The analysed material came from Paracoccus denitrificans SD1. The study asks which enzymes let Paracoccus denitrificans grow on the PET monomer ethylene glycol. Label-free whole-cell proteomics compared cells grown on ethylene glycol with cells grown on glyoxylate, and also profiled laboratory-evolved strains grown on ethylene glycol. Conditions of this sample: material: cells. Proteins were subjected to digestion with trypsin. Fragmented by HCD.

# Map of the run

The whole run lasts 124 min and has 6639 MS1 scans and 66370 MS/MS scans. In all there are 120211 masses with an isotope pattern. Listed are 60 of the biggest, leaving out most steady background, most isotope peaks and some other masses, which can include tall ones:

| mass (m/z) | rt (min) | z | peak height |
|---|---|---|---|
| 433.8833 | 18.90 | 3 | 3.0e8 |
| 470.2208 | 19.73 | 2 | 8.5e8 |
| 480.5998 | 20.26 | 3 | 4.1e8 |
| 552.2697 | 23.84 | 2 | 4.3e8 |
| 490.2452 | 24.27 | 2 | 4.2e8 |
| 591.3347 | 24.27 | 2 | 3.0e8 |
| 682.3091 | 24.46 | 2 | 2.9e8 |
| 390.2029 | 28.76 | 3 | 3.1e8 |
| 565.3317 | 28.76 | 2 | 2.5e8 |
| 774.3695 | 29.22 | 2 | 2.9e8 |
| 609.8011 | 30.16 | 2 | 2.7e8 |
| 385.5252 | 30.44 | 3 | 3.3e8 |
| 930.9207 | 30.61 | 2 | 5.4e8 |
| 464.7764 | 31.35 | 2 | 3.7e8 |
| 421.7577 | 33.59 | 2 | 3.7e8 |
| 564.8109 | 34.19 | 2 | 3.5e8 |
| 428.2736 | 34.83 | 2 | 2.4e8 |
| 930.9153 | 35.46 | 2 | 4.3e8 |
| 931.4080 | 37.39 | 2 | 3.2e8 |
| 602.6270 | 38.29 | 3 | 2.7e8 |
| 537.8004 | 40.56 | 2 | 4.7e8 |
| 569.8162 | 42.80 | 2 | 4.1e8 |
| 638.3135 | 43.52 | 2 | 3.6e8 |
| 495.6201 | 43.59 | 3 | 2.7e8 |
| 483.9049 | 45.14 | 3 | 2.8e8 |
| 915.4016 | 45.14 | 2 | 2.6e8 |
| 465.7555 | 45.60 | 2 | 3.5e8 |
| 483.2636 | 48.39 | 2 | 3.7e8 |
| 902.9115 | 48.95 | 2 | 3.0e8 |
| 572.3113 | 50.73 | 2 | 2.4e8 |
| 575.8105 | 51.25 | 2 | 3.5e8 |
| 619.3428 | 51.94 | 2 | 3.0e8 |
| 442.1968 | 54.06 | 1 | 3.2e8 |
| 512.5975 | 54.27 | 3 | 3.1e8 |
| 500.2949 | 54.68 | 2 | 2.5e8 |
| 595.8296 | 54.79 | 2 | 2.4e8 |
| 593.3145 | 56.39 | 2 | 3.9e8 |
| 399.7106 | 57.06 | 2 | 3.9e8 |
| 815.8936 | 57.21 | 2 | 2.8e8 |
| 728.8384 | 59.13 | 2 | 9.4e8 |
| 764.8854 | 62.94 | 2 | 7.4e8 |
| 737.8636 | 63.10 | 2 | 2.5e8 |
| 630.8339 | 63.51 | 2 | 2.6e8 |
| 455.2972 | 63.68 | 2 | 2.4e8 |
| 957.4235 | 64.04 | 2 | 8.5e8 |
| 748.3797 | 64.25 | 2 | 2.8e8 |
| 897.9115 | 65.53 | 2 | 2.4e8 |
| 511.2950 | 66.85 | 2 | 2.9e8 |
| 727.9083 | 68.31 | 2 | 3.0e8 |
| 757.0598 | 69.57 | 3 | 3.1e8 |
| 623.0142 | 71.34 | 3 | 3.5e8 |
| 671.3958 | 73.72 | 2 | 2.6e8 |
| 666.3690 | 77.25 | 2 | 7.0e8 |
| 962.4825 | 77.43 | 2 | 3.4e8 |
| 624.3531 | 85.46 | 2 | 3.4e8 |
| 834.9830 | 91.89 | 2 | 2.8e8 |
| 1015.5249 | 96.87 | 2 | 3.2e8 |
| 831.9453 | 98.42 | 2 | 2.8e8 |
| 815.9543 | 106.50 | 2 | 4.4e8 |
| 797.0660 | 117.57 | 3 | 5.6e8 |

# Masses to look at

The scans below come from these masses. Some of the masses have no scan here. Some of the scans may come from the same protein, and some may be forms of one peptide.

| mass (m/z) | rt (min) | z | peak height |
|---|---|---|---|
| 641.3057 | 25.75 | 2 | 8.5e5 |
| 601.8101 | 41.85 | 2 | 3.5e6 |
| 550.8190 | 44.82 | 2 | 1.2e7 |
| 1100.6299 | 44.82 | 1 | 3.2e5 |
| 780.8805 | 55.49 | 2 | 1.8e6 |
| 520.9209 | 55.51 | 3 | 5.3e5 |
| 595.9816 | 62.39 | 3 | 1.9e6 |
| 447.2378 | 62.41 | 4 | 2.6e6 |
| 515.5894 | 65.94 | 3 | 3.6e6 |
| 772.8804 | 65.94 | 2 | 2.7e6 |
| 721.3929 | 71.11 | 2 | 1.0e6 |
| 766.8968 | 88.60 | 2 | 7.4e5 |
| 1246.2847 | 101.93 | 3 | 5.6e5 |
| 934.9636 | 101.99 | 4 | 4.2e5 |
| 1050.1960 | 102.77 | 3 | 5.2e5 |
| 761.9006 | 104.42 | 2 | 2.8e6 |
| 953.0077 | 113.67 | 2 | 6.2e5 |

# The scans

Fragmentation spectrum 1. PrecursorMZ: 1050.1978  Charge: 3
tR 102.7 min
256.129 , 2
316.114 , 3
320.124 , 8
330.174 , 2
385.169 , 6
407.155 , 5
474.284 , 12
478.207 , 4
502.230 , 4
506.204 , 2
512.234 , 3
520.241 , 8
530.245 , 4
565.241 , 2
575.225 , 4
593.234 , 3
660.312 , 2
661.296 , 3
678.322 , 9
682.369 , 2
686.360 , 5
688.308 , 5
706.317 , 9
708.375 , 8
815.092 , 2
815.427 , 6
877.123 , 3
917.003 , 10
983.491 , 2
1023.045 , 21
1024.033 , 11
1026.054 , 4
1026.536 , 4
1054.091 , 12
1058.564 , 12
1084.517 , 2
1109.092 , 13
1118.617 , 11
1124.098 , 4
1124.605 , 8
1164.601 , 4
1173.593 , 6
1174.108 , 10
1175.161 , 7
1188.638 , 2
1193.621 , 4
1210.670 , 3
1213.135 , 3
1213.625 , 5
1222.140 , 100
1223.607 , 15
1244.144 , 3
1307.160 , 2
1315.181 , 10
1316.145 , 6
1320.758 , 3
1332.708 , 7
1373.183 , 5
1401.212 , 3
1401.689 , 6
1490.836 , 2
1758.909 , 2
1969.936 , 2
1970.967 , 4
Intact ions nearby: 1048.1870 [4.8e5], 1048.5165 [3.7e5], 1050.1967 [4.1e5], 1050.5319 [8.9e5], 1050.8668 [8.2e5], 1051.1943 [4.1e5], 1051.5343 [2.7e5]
Ranked matches:
1) LSFGDWPETAPDAVLAERPLPAEPDWLR 90%
Assignments: 474.284 y3 | 686.360 y5 | 983.491 y8 | 1193.621 y10 | 917.003 y16++ | 1023.045 y18++ | 1058.564 y19++ | 1109.092 y20++ | 1173.593 y21++ | 1222.140 y22++ | 1315.181 y23++ | 1401.212 y25++ | 520.241 b5 | 706.317 b6 | 1332.708 y11-NH3 | 1164.601 y21-H2O++ | 1213.135 y22-H2O++ | 1213.625 y22-NH3++ | 502.230 b5-H2O | 688.308 b6-H2O | 1223.607 b23-NH3++ | 678.322 a6 | 320.124 int. FGD | 385.169 int. TAPD | 407.155 int. SFGD | 506.204 int. FGDW

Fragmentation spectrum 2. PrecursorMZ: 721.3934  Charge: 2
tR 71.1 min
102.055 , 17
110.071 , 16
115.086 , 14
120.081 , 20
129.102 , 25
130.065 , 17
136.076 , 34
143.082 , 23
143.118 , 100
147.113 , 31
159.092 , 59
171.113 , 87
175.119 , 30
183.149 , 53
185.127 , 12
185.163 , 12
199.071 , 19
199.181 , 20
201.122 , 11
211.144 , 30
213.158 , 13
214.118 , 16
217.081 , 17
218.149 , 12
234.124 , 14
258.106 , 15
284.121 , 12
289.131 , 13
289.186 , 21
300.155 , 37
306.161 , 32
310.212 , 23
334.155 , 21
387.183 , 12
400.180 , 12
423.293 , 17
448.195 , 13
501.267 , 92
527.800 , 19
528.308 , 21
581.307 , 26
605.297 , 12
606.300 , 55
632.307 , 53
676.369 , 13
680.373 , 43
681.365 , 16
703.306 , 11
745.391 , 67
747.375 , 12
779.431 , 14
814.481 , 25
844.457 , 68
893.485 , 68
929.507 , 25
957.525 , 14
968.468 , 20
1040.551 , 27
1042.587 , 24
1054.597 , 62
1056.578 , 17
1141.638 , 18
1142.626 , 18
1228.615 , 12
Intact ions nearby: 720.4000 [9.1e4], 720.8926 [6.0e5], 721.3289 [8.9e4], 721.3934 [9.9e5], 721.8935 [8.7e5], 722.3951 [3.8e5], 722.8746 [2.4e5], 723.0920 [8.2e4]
Ranked matches:
1) GLESPIVIMPDAAK at M+1 99%
Assignments: 147.113 y1 | 218.149 y2 | 289.186 y3 | 501.267 y5 | 632.307 y6 | 745.391 y7 | 844.457 y8 | 1054.597 y10 | 527.800 y10++ | 1141.638 y11 | 171.113 b2 | 300.155 b3 | 387.183 b4 | 129.102 y1-H2O | 201.122 y2-NH3 | 143.118 a2 | 258.106 int. DAA | 310.212 int. PIV | 423.293 int. PIVI | 102.055 imm(E)

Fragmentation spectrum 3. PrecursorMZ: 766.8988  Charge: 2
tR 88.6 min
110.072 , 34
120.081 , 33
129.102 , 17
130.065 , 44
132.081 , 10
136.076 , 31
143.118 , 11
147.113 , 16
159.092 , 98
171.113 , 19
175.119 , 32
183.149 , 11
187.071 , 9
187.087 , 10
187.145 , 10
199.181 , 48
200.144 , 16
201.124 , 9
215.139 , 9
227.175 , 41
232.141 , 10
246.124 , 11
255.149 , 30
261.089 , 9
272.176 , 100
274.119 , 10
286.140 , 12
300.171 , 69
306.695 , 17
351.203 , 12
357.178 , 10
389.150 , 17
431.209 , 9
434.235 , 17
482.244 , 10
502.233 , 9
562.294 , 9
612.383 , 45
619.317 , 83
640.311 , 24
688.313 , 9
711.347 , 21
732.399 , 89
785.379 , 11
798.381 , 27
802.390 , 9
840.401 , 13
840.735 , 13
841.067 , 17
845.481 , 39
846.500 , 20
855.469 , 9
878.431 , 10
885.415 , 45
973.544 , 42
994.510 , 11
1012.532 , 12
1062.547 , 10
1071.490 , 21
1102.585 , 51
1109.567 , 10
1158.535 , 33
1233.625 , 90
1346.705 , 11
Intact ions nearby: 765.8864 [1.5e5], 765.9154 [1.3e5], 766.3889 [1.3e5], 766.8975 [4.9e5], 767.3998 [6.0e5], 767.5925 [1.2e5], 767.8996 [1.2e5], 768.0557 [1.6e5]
Ranked matches:
1) WLMEQILGQTTGR 99%
Assignments: 175.119 y1 | 232.141 y2 | 434.235 y4 | 562.294 y5 | 619.317 y6 | 732.399 y7 | 845.481 y8 | 973.544 y9 | 1102.585 y10 | 1233.625 y11 | 1346.705 y12 | 300.171 b2 | 431.209 b3 | 688.313 b5 | 272.176 a2 | 143.118 int. LG-CO | 171.113 int. LG | 199.181 int. IL-CO | 227.175 int. IL | 261.089 int. ME | 389.150 int. MEQ | 502.233 int. LMEQ | 159.092 imm(W)

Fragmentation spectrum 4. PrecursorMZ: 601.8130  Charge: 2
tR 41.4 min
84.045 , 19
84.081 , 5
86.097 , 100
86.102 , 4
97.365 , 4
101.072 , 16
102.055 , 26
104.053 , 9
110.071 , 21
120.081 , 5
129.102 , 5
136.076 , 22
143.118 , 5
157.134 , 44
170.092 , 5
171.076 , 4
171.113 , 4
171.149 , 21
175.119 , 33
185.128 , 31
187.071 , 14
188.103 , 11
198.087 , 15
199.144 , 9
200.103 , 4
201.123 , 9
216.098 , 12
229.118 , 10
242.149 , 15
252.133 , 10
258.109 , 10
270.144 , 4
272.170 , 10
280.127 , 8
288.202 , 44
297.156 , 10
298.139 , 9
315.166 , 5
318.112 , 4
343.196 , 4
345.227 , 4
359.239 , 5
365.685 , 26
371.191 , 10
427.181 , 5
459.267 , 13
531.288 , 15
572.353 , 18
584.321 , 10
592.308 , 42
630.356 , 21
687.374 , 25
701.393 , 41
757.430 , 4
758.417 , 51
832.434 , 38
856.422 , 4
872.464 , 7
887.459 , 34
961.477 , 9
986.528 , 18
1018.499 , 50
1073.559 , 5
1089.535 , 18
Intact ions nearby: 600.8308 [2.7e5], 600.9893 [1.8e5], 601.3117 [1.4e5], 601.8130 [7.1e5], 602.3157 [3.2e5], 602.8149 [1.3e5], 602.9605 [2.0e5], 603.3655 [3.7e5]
Ranked matches:
1) LAGEMAVQDIR 99%
Assignments: 175.119 y1 | 288.202 y2 | 531.288 y4 | 630.356 y5 | 701.393 y6 | 832.434 y7 | 961.477 y8 | 1018.499 y9 | 1089.535 y10 | 185.128 b2 | 242.149 b3 | 371.191 b4 | 157.134 a2 | 343.196 a4 | 143.118 int. AV-CO | 171.113 int. AV | 187.071 int. GE | 201.123 int. DI-CO | 229.118 int. DI | 258.109 int. AGE | 318.112 int. GEM | 84.045 imm(E-H2O) | 86.097 imm(L/I) | 101.072 imm(Q) | 102.055 imm(E) | 104.053 imm(M)

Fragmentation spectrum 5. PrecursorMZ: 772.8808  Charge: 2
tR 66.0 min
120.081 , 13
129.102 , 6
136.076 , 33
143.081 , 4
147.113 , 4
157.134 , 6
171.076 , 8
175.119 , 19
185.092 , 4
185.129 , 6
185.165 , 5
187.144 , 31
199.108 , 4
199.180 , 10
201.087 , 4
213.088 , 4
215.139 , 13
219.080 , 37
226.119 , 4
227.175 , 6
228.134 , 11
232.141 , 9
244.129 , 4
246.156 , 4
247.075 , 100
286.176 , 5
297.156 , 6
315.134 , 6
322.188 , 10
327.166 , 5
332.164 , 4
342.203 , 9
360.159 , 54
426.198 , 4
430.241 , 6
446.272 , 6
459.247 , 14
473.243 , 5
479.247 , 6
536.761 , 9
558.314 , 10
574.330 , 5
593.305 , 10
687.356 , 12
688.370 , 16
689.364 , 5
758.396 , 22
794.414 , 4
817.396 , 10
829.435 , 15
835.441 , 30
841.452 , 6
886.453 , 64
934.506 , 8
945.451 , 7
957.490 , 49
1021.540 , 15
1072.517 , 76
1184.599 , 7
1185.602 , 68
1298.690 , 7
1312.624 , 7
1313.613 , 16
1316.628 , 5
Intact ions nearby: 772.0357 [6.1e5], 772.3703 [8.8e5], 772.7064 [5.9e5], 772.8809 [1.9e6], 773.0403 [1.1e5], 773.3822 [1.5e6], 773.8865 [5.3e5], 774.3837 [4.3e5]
Ranked matches:
1) DMILDAGAAEVHFR 99%
Assignments: 175.119 y1 | 322.188 y2 | 459.247 y3 | 558.314 y4 | 687.356 y5 | 758.396 y6 | 829.435 y7 | 886.453 y8 | 957.490 y9 | 479.247 y9++ | 1072.517 y10 | 536.761 y10++ | 1185.602 y11 | 593.305 y11++ | 1298.690 y12 | 247.075 b2 | 360.159 b3 | 473.243 b4 | 219.080 a2 | 332.164 a3 | 143.081 int. AA | 199.180 int. IL-CO | 201.087 int. AE | 227.175 int. IL | 342.203 int. ILD | 120.081 imm(F)

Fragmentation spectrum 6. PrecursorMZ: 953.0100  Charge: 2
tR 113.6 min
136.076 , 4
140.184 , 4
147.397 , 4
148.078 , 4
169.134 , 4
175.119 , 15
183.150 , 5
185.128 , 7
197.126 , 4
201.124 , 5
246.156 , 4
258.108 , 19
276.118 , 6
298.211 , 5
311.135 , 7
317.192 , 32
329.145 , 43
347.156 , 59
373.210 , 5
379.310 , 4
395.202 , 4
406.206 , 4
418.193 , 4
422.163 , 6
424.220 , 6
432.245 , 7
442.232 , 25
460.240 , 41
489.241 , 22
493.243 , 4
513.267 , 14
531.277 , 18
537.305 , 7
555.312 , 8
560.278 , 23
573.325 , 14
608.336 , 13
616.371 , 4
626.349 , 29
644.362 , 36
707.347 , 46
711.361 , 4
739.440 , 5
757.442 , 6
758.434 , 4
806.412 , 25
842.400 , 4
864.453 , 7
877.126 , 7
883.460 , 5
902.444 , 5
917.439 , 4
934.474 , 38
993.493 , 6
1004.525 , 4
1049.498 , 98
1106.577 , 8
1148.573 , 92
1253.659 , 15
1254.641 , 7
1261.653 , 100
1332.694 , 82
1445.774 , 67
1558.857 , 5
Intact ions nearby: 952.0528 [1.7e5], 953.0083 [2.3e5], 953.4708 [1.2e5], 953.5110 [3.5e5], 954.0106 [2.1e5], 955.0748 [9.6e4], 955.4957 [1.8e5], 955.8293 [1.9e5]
Ranked matches:
1) SSTAILALVDQVFAGDAAR 99%
Assignments: 175.119 y1 | 246.156 y2 | 317.192 y3 | 489.241 y5 | 560.278 y6 | 707.347 y7 | 806.412 y8 | 934.474 y9 | 1049.498 y10 | 1148.573 y11 | 1261.653 y12 | 1332.694 y13 | 1445.774 y14 | 1558.857 y15 | 276.118 b3 | 347.156 b4 | 460.240 b5 | 573.325 b6 | 644.362 b7 | 757.442 b8 | 917.439 y9-NH3 | 258.108 b3-H2O | 329.145 b4-H2O | 442.232 b5-H2O | 555.312 b6-H2O | 626.349 b7-H2O | 739.440 b8-H2O | 432.245 a5 | 616.371 a7 | 185.128 int. AI | 298.211 int. AIL | 373.210 int. STAI

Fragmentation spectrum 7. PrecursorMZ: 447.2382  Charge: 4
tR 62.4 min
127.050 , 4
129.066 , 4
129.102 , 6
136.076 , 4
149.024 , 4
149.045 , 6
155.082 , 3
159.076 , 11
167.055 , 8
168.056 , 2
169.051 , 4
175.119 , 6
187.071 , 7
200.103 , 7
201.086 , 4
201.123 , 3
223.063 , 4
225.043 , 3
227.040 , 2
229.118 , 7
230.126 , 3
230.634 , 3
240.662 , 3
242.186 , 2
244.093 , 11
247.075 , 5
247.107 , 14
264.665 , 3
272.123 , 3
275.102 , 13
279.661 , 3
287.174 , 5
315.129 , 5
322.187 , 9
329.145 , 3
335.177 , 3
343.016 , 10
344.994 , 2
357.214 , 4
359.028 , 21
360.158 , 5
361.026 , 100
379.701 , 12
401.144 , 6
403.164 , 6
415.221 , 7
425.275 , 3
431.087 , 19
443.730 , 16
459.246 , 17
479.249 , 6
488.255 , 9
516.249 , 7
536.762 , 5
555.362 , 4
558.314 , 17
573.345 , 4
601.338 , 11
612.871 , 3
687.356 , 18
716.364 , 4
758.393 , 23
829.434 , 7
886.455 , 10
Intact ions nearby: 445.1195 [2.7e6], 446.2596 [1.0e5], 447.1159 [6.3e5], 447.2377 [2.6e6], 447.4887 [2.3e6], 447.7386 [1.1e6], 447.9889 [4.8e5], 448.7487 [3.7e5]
Relative to scan 5, the neutral mass is about 241.18 Da heavier. Recurring here: that scan's y1, y2, y3, y4, y5, y6, y8 and y10++. Moved by the same mass: scan 5's b2 to 488.255 (b4 here), b3 to 601.338 (b5 here).
Ranked matches:
1) IKDMILDAGAAEVHFR 99%
Assignments: 175.119 y1 | 322.187 y2 | 459.246 y3 | 230.126 y3++ | 558.314 y4 | 279.661 y4++ | 687.356 y5 | 758.393 y6 | 379.701 y6++ | 886.455 y8 | 443.730 y8++ | 536.762 y10++ | 242.186 b2 | 357.214 b3 | 488.255 b4 | 601.338 b5 | 335.177 y5-H2O++ | 573.345 a5 | 200.103 int. AGA | 244.093 int. DAG | 272.123 int. AAE | 315.129 int. DAGA | 329.145 int. GAAE | 360.158 int. DMI

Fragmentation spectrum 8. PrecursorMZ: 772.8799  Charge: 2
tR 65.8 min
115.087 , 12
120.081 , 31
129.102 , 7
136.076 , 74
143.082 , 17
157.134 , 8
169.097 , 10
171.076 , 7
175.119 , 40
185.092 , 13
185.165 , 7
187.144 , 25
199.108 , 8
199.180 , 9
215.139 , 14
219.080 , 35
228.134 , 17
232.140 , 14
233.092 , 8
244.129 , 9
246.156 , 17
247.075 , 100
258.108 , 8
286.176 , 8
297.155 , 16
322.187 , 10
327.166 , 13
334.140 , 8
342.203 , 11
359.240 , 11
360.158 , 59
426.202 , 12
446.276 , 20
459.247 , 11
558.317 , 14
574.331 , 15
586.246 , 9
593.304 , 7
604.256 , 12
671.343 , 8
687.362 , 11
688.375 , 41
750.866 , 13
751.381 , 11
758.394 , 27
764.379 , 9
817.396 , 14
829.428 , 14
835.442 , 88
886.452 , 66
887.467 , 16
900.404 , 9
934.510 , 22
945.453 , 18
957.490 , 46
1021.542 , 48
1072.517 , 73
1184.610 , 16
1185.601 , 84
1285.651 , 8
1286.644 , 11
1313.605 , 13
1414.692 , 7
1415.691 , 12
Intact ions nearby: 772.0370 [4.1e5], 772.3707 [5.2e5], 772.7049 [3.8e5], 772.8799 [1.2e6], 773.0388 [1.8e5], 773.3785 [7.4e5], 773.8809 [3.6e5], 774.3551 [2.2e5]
The same precursor as scan 5 and at about the same time. The peaks in common include scan 5's y5, y6, y7, y8, y9, y10, y11 and y11++.
Ranked matches:
1) DMILDAGAAEVHFR 99%
Assignments: 175.119 y1 | 322.187 y2 | 459.247 y3 | 558.317 y4 | 687.362 y5 | 758.394 y6 | 829.428 y7 | 886.452 y8 | 957.490 y9 | 1072.517 y10 | 1185.601 y11 | 593.304 y11++ | 247.075 b2 | 360.158 b3 | 219.080 a2 | 115.087 int. AA-CO | 143.082 int. AA | 342.203 int. ILD | 120.081 imm(F)

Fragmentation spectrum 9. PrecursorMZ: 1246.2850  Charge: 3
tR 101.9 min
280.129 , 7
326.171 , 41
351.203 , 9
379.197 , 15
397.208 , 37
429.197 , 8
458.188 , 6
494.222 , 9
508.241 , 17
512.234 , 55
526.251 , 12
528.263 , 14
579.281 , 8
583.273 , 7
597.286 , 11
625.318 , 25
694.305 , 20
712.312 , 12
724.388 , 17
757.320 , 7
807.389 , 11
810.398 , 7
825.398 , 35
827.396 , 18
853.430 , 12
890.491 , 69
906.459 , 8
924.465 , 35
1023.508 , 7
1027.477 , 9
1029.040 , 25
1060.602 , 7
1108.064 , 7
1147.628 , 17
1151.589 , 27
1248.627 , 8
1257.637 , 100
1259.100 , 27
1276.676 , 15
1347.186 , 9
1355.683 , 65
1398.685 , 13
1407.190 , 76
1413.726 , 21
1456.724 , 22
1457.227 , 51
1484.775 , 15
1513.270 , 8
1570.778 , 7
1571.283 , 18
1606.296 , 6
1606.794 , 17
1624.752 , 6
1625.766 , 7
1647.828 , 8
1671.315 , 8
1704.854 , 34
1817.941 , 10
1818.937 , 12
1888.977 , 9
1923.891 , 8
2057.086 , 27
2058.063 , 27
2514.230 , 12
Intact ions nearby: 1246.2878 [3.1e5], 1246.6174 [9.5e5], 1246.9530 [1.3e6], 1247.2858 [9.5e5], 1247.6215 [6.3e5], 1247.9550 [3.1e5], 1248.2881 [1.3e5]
Ranked matches:
1) EAPVEADLVCPVPDSGTPAAIGYAHESGIPFGMGIIR 90%
Assignments: 890.491 y8 | 1060.602 y10 | 1147.628 y11 | 1276.676 y12 | 1413.726 y13 | 1484.775 y14 | 1647.828 y15 | 1704.854 y16 | 1817.941 y17 | 1888.977 y18 | 2057.086 y20 | 1029.040 y20++ | 1108.064 y22++ | 1151.589 y23++ | 2514.230 y25 | 1257.637 y25++ | 1355.683 y27++ | 1407.190 y28++ | 1456.724 y29++ | 1513.270 y30++ | 1570.778 y31++ | 1606.296 y32++ | 397.208 b4 | 526.251 b5 | 597.286 b6 | 712.312 b7 | 825.398 b8 | 924.465 b9 | 1027.477 b10 | 1248.627 y25-H2O++ | 1347.186 y27-NH3++ | 1398.685 y28-NH3++ | 280.129 b3-H2O | 379.197 b4-H2O | 508.241 b5-H2O | 579.281 b6-H2O | 694.305 b7-H2O | 807.389 b8-H2O | 906.459 b9-H2O | 326.171 int. PVE | 429.197 int. EADL | 458.188 int. PDSGT | 512.234 int. PVEAD | 625.318 int. PVEADL | 1457.227 y29++ iso1 | 1571.283 y31++ iso1 | 1606.794 y32++ iso1 | 1818.937 y17 iso1

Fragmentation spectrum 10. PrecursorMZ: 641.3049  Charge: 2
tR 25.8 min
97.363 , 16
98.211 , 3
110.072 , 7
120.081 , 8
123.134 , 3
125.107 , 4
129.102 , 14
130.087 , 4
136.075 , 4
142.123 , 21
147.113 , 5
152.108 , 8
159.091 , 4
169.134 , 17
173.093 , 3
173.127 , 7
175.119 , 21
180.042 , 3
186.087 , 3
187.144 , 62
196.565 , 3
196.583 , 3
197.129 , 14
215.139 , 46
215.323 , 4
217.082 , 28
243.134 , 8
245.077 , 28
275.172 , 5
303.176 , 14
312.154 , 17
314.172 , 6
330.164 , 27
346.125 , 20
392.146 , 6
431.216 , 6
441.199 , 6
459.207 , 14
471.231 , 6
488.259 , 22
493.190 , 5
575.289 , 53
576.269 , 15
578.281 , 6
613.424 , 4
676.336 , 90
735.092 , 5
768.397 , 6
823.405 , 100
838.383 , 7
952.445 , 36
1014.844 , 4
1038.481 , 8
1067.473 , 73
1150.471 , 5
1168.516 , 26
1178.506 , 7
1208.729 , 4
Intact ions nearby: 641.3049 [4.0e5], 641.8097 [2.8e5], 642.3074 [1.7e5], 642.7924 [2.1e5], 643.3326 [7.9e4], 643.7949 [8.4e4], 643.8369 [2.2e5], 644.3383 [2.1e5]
Ranked matches:
1) LTDEFTSGQGAR 99%
Assignments: 175.119 y1 | 303.176 y3 | 488.259 y5 | 575.289 y6 | 676.336 y7 | 823.405 y8 | 952.445 y9 | 1067.473 y10 | 1168.516 y11 | 215.139 b2 | 330.164 b3 | 459.207 b4 | 471.231 y5-NH3 | 197.129 b2-H2O | 312.154 b3-H2O | 441.199 b4-H2O | 187.144 a2 | 431.216 a4 | 186.087 int. GQ | 217.082 int. TD | 245.077 int. DE | 346.125 int. TDE | 392.146 int. DEF | 493.190 int. TDEF | 120.081 imm(F)

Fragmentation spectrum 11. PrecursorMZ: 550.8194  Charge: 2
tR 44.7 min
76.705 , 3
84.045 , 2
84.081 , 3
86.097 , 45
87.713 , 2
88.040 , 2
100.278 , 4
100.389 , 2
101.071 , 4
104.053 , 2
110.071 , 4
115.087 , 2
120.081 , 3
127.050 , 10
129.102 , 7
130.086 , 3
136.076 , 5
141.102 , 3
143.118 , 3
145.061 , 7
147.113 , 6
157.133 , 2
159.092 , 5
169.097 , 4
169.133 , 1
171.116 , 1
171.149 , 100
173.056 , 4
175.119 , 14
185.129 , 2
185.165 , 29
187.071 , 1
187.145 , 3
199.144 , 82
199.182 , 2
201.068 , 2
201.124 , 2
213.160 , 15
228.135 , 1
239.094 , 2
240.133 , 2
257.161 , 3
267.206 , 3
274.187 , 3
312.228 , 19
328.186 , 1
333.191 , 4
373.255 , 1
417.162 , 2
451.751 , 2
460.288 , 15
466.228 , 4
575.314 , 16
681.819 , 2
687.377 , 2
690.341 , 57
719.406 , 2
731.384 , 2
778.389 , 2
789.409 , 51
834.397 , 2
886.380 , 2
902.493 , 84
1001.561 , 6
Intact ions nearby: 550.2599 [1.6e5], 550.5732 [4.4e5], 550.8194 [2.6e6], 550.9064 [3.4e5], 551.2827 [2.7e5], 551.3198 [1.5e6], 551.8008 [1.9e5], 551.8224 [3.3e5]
Ranked matches:
1) VVLVDDSVVR 99%
Assignments: 175.119 y1 | 274.187 y2 | 373.255 y3 | 460.288 y4 | 575.314 y5 | 690.341 y6 | 789.409 y7 | 902.493 y8 | 451.751 y8++ | 1001.561 y9 | 199.144 b2 | 312.228 b3 | 257.161 y2-NH3 | 171.149 a2 | 185.165 int. VL-CO | 213.160 int. VL | 328.186 int. LVD | 417.162 int. VDDS | 86.097 imm(L/I) | 88.040 imm(D)

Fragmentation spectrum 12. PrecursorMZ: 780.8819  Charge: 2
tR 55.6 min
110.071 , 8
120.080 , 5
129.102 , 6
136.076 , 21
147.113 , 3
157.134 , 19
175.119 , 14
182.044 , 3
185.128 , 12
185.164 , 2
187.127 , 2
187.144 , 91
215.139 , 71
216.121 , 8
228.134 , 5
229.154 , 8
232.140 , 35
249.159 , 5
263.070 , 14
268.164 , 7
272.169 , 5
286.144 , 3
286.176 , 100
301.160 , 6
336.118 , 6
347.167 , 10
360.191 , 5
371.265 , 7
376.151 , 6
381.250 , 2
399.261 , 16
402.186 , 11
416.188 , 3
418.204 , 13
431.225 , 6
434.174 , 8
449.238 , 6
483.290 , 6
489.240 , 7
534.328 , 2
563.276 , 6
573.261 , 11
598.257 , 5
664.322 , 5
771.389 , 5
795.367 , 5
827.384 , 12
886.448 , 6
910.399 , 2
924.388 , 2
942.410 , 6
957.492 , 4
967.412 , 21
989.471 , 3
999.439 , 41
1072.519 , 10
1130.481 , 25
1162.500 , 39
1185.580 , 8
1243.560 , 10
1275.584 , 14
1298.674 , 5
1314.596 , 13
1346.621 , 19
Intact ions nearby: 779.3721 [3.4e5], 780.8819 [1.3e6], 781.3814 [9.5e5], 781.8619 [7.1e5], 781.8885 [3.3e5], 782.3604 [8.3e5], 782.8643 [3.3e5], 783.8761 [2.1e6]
Compared with scan 5, the neutral mass is about 16.00 Da heavier. Shared peaks include that scan's y1, y8, y9, y10, y11 and y12. Moved by the same mass: that scan's b2 to 263.070, b3 to 376.151, b4 to 489.240.
Ranked matches:
1) DM[Oxidation]ILDAGAAEVHFR 90%
Assignments: 175.119 y1 | 886.448 y8 | 957.492 y9 | 1072.519 y10 | 1185.580 y11 | 1298.674 y12 | 263.070 b2 | 376.151 b3 | 489.240 b4 | 110.071 imm(H) | 120.080 imm(F)

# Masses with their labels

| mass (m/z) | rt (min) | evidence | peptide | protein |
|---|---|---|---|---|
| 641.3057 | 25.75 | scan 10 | LTDEFTSGQGAR | DNA 3'-5' helicase (A1B5T4) |
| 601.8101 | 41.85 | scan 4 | LAGEMAVQDIR | DNA 3'-5' helicase (A1B5T4) |
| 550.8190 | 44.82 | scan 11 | VVLVDDSVVR | purF |
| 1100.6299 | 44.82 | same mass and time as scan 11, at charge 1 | VVLVDDSVVR | purF |
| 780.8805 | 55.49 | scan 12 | DM[Oxidation]ILDAGAAEVHFR | purF |
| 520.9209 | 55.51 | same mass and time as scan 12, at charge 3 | DM[Oxidation]ILDAGAAEVHFR | purF |
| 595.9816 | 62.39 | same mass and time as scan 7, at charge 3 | IKDMILDAGAAEVHFR | purF |
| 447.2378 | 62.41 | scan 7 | IKDMILDAGAAEVHFR | purF |
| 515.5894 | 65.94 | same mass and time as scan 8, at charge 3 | DMILDAGAAEVHFR | purF |
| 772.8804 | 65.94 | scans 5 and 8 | DMILDAGAAEVHFR | purF |
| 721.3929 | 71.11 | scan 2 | GLESPIVIMPDAAK at M+1 | DNA 3'-5' helicase (A1B5T4) |
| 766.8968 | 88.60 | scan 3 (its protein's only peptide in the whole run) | WLMEQILGQTTGR | Putative acetyltransferase protein (A1BBX0) (rests on one peptide) |
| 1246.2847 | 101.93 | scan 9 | EAPVEADLVCPVPDSGTPAAIGYAHESGIPFGMGIIR | purF |
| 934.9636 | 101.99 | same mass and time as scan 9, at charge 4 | EAPVEADLVCPVPDSGTPAAIGYAHESGIPFGMGIIR | purF |
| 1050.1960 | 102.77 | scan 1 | LSFGDWPETAPDAVLAERPLPAEPDWLR | DNA 3'-5' helicase (A1B5T4) |
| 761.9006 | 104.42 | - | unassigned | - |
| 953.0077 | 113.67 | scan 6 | SSTAILALVDQVFAGDAAR | DNA 3'-5' helicase (A1B5T4) |

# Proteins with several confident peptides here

- Scans 1, 2, 4, 6 and 10: 5 peptides of DNA 3'-5' helicase (Pden_2794, A1B5T4). These scans cover residues 399-410, 466-484, 601-611, 768-781 and 885-912 of its 1124 residues.
- Scans 5, 7, 8, 9, 11 and 12: 4 peptides of Amidophosphoribosyltransferase (purF, A1B911). These scans cover residues 292-328, 364-373 and 380-395 of its 499 residues.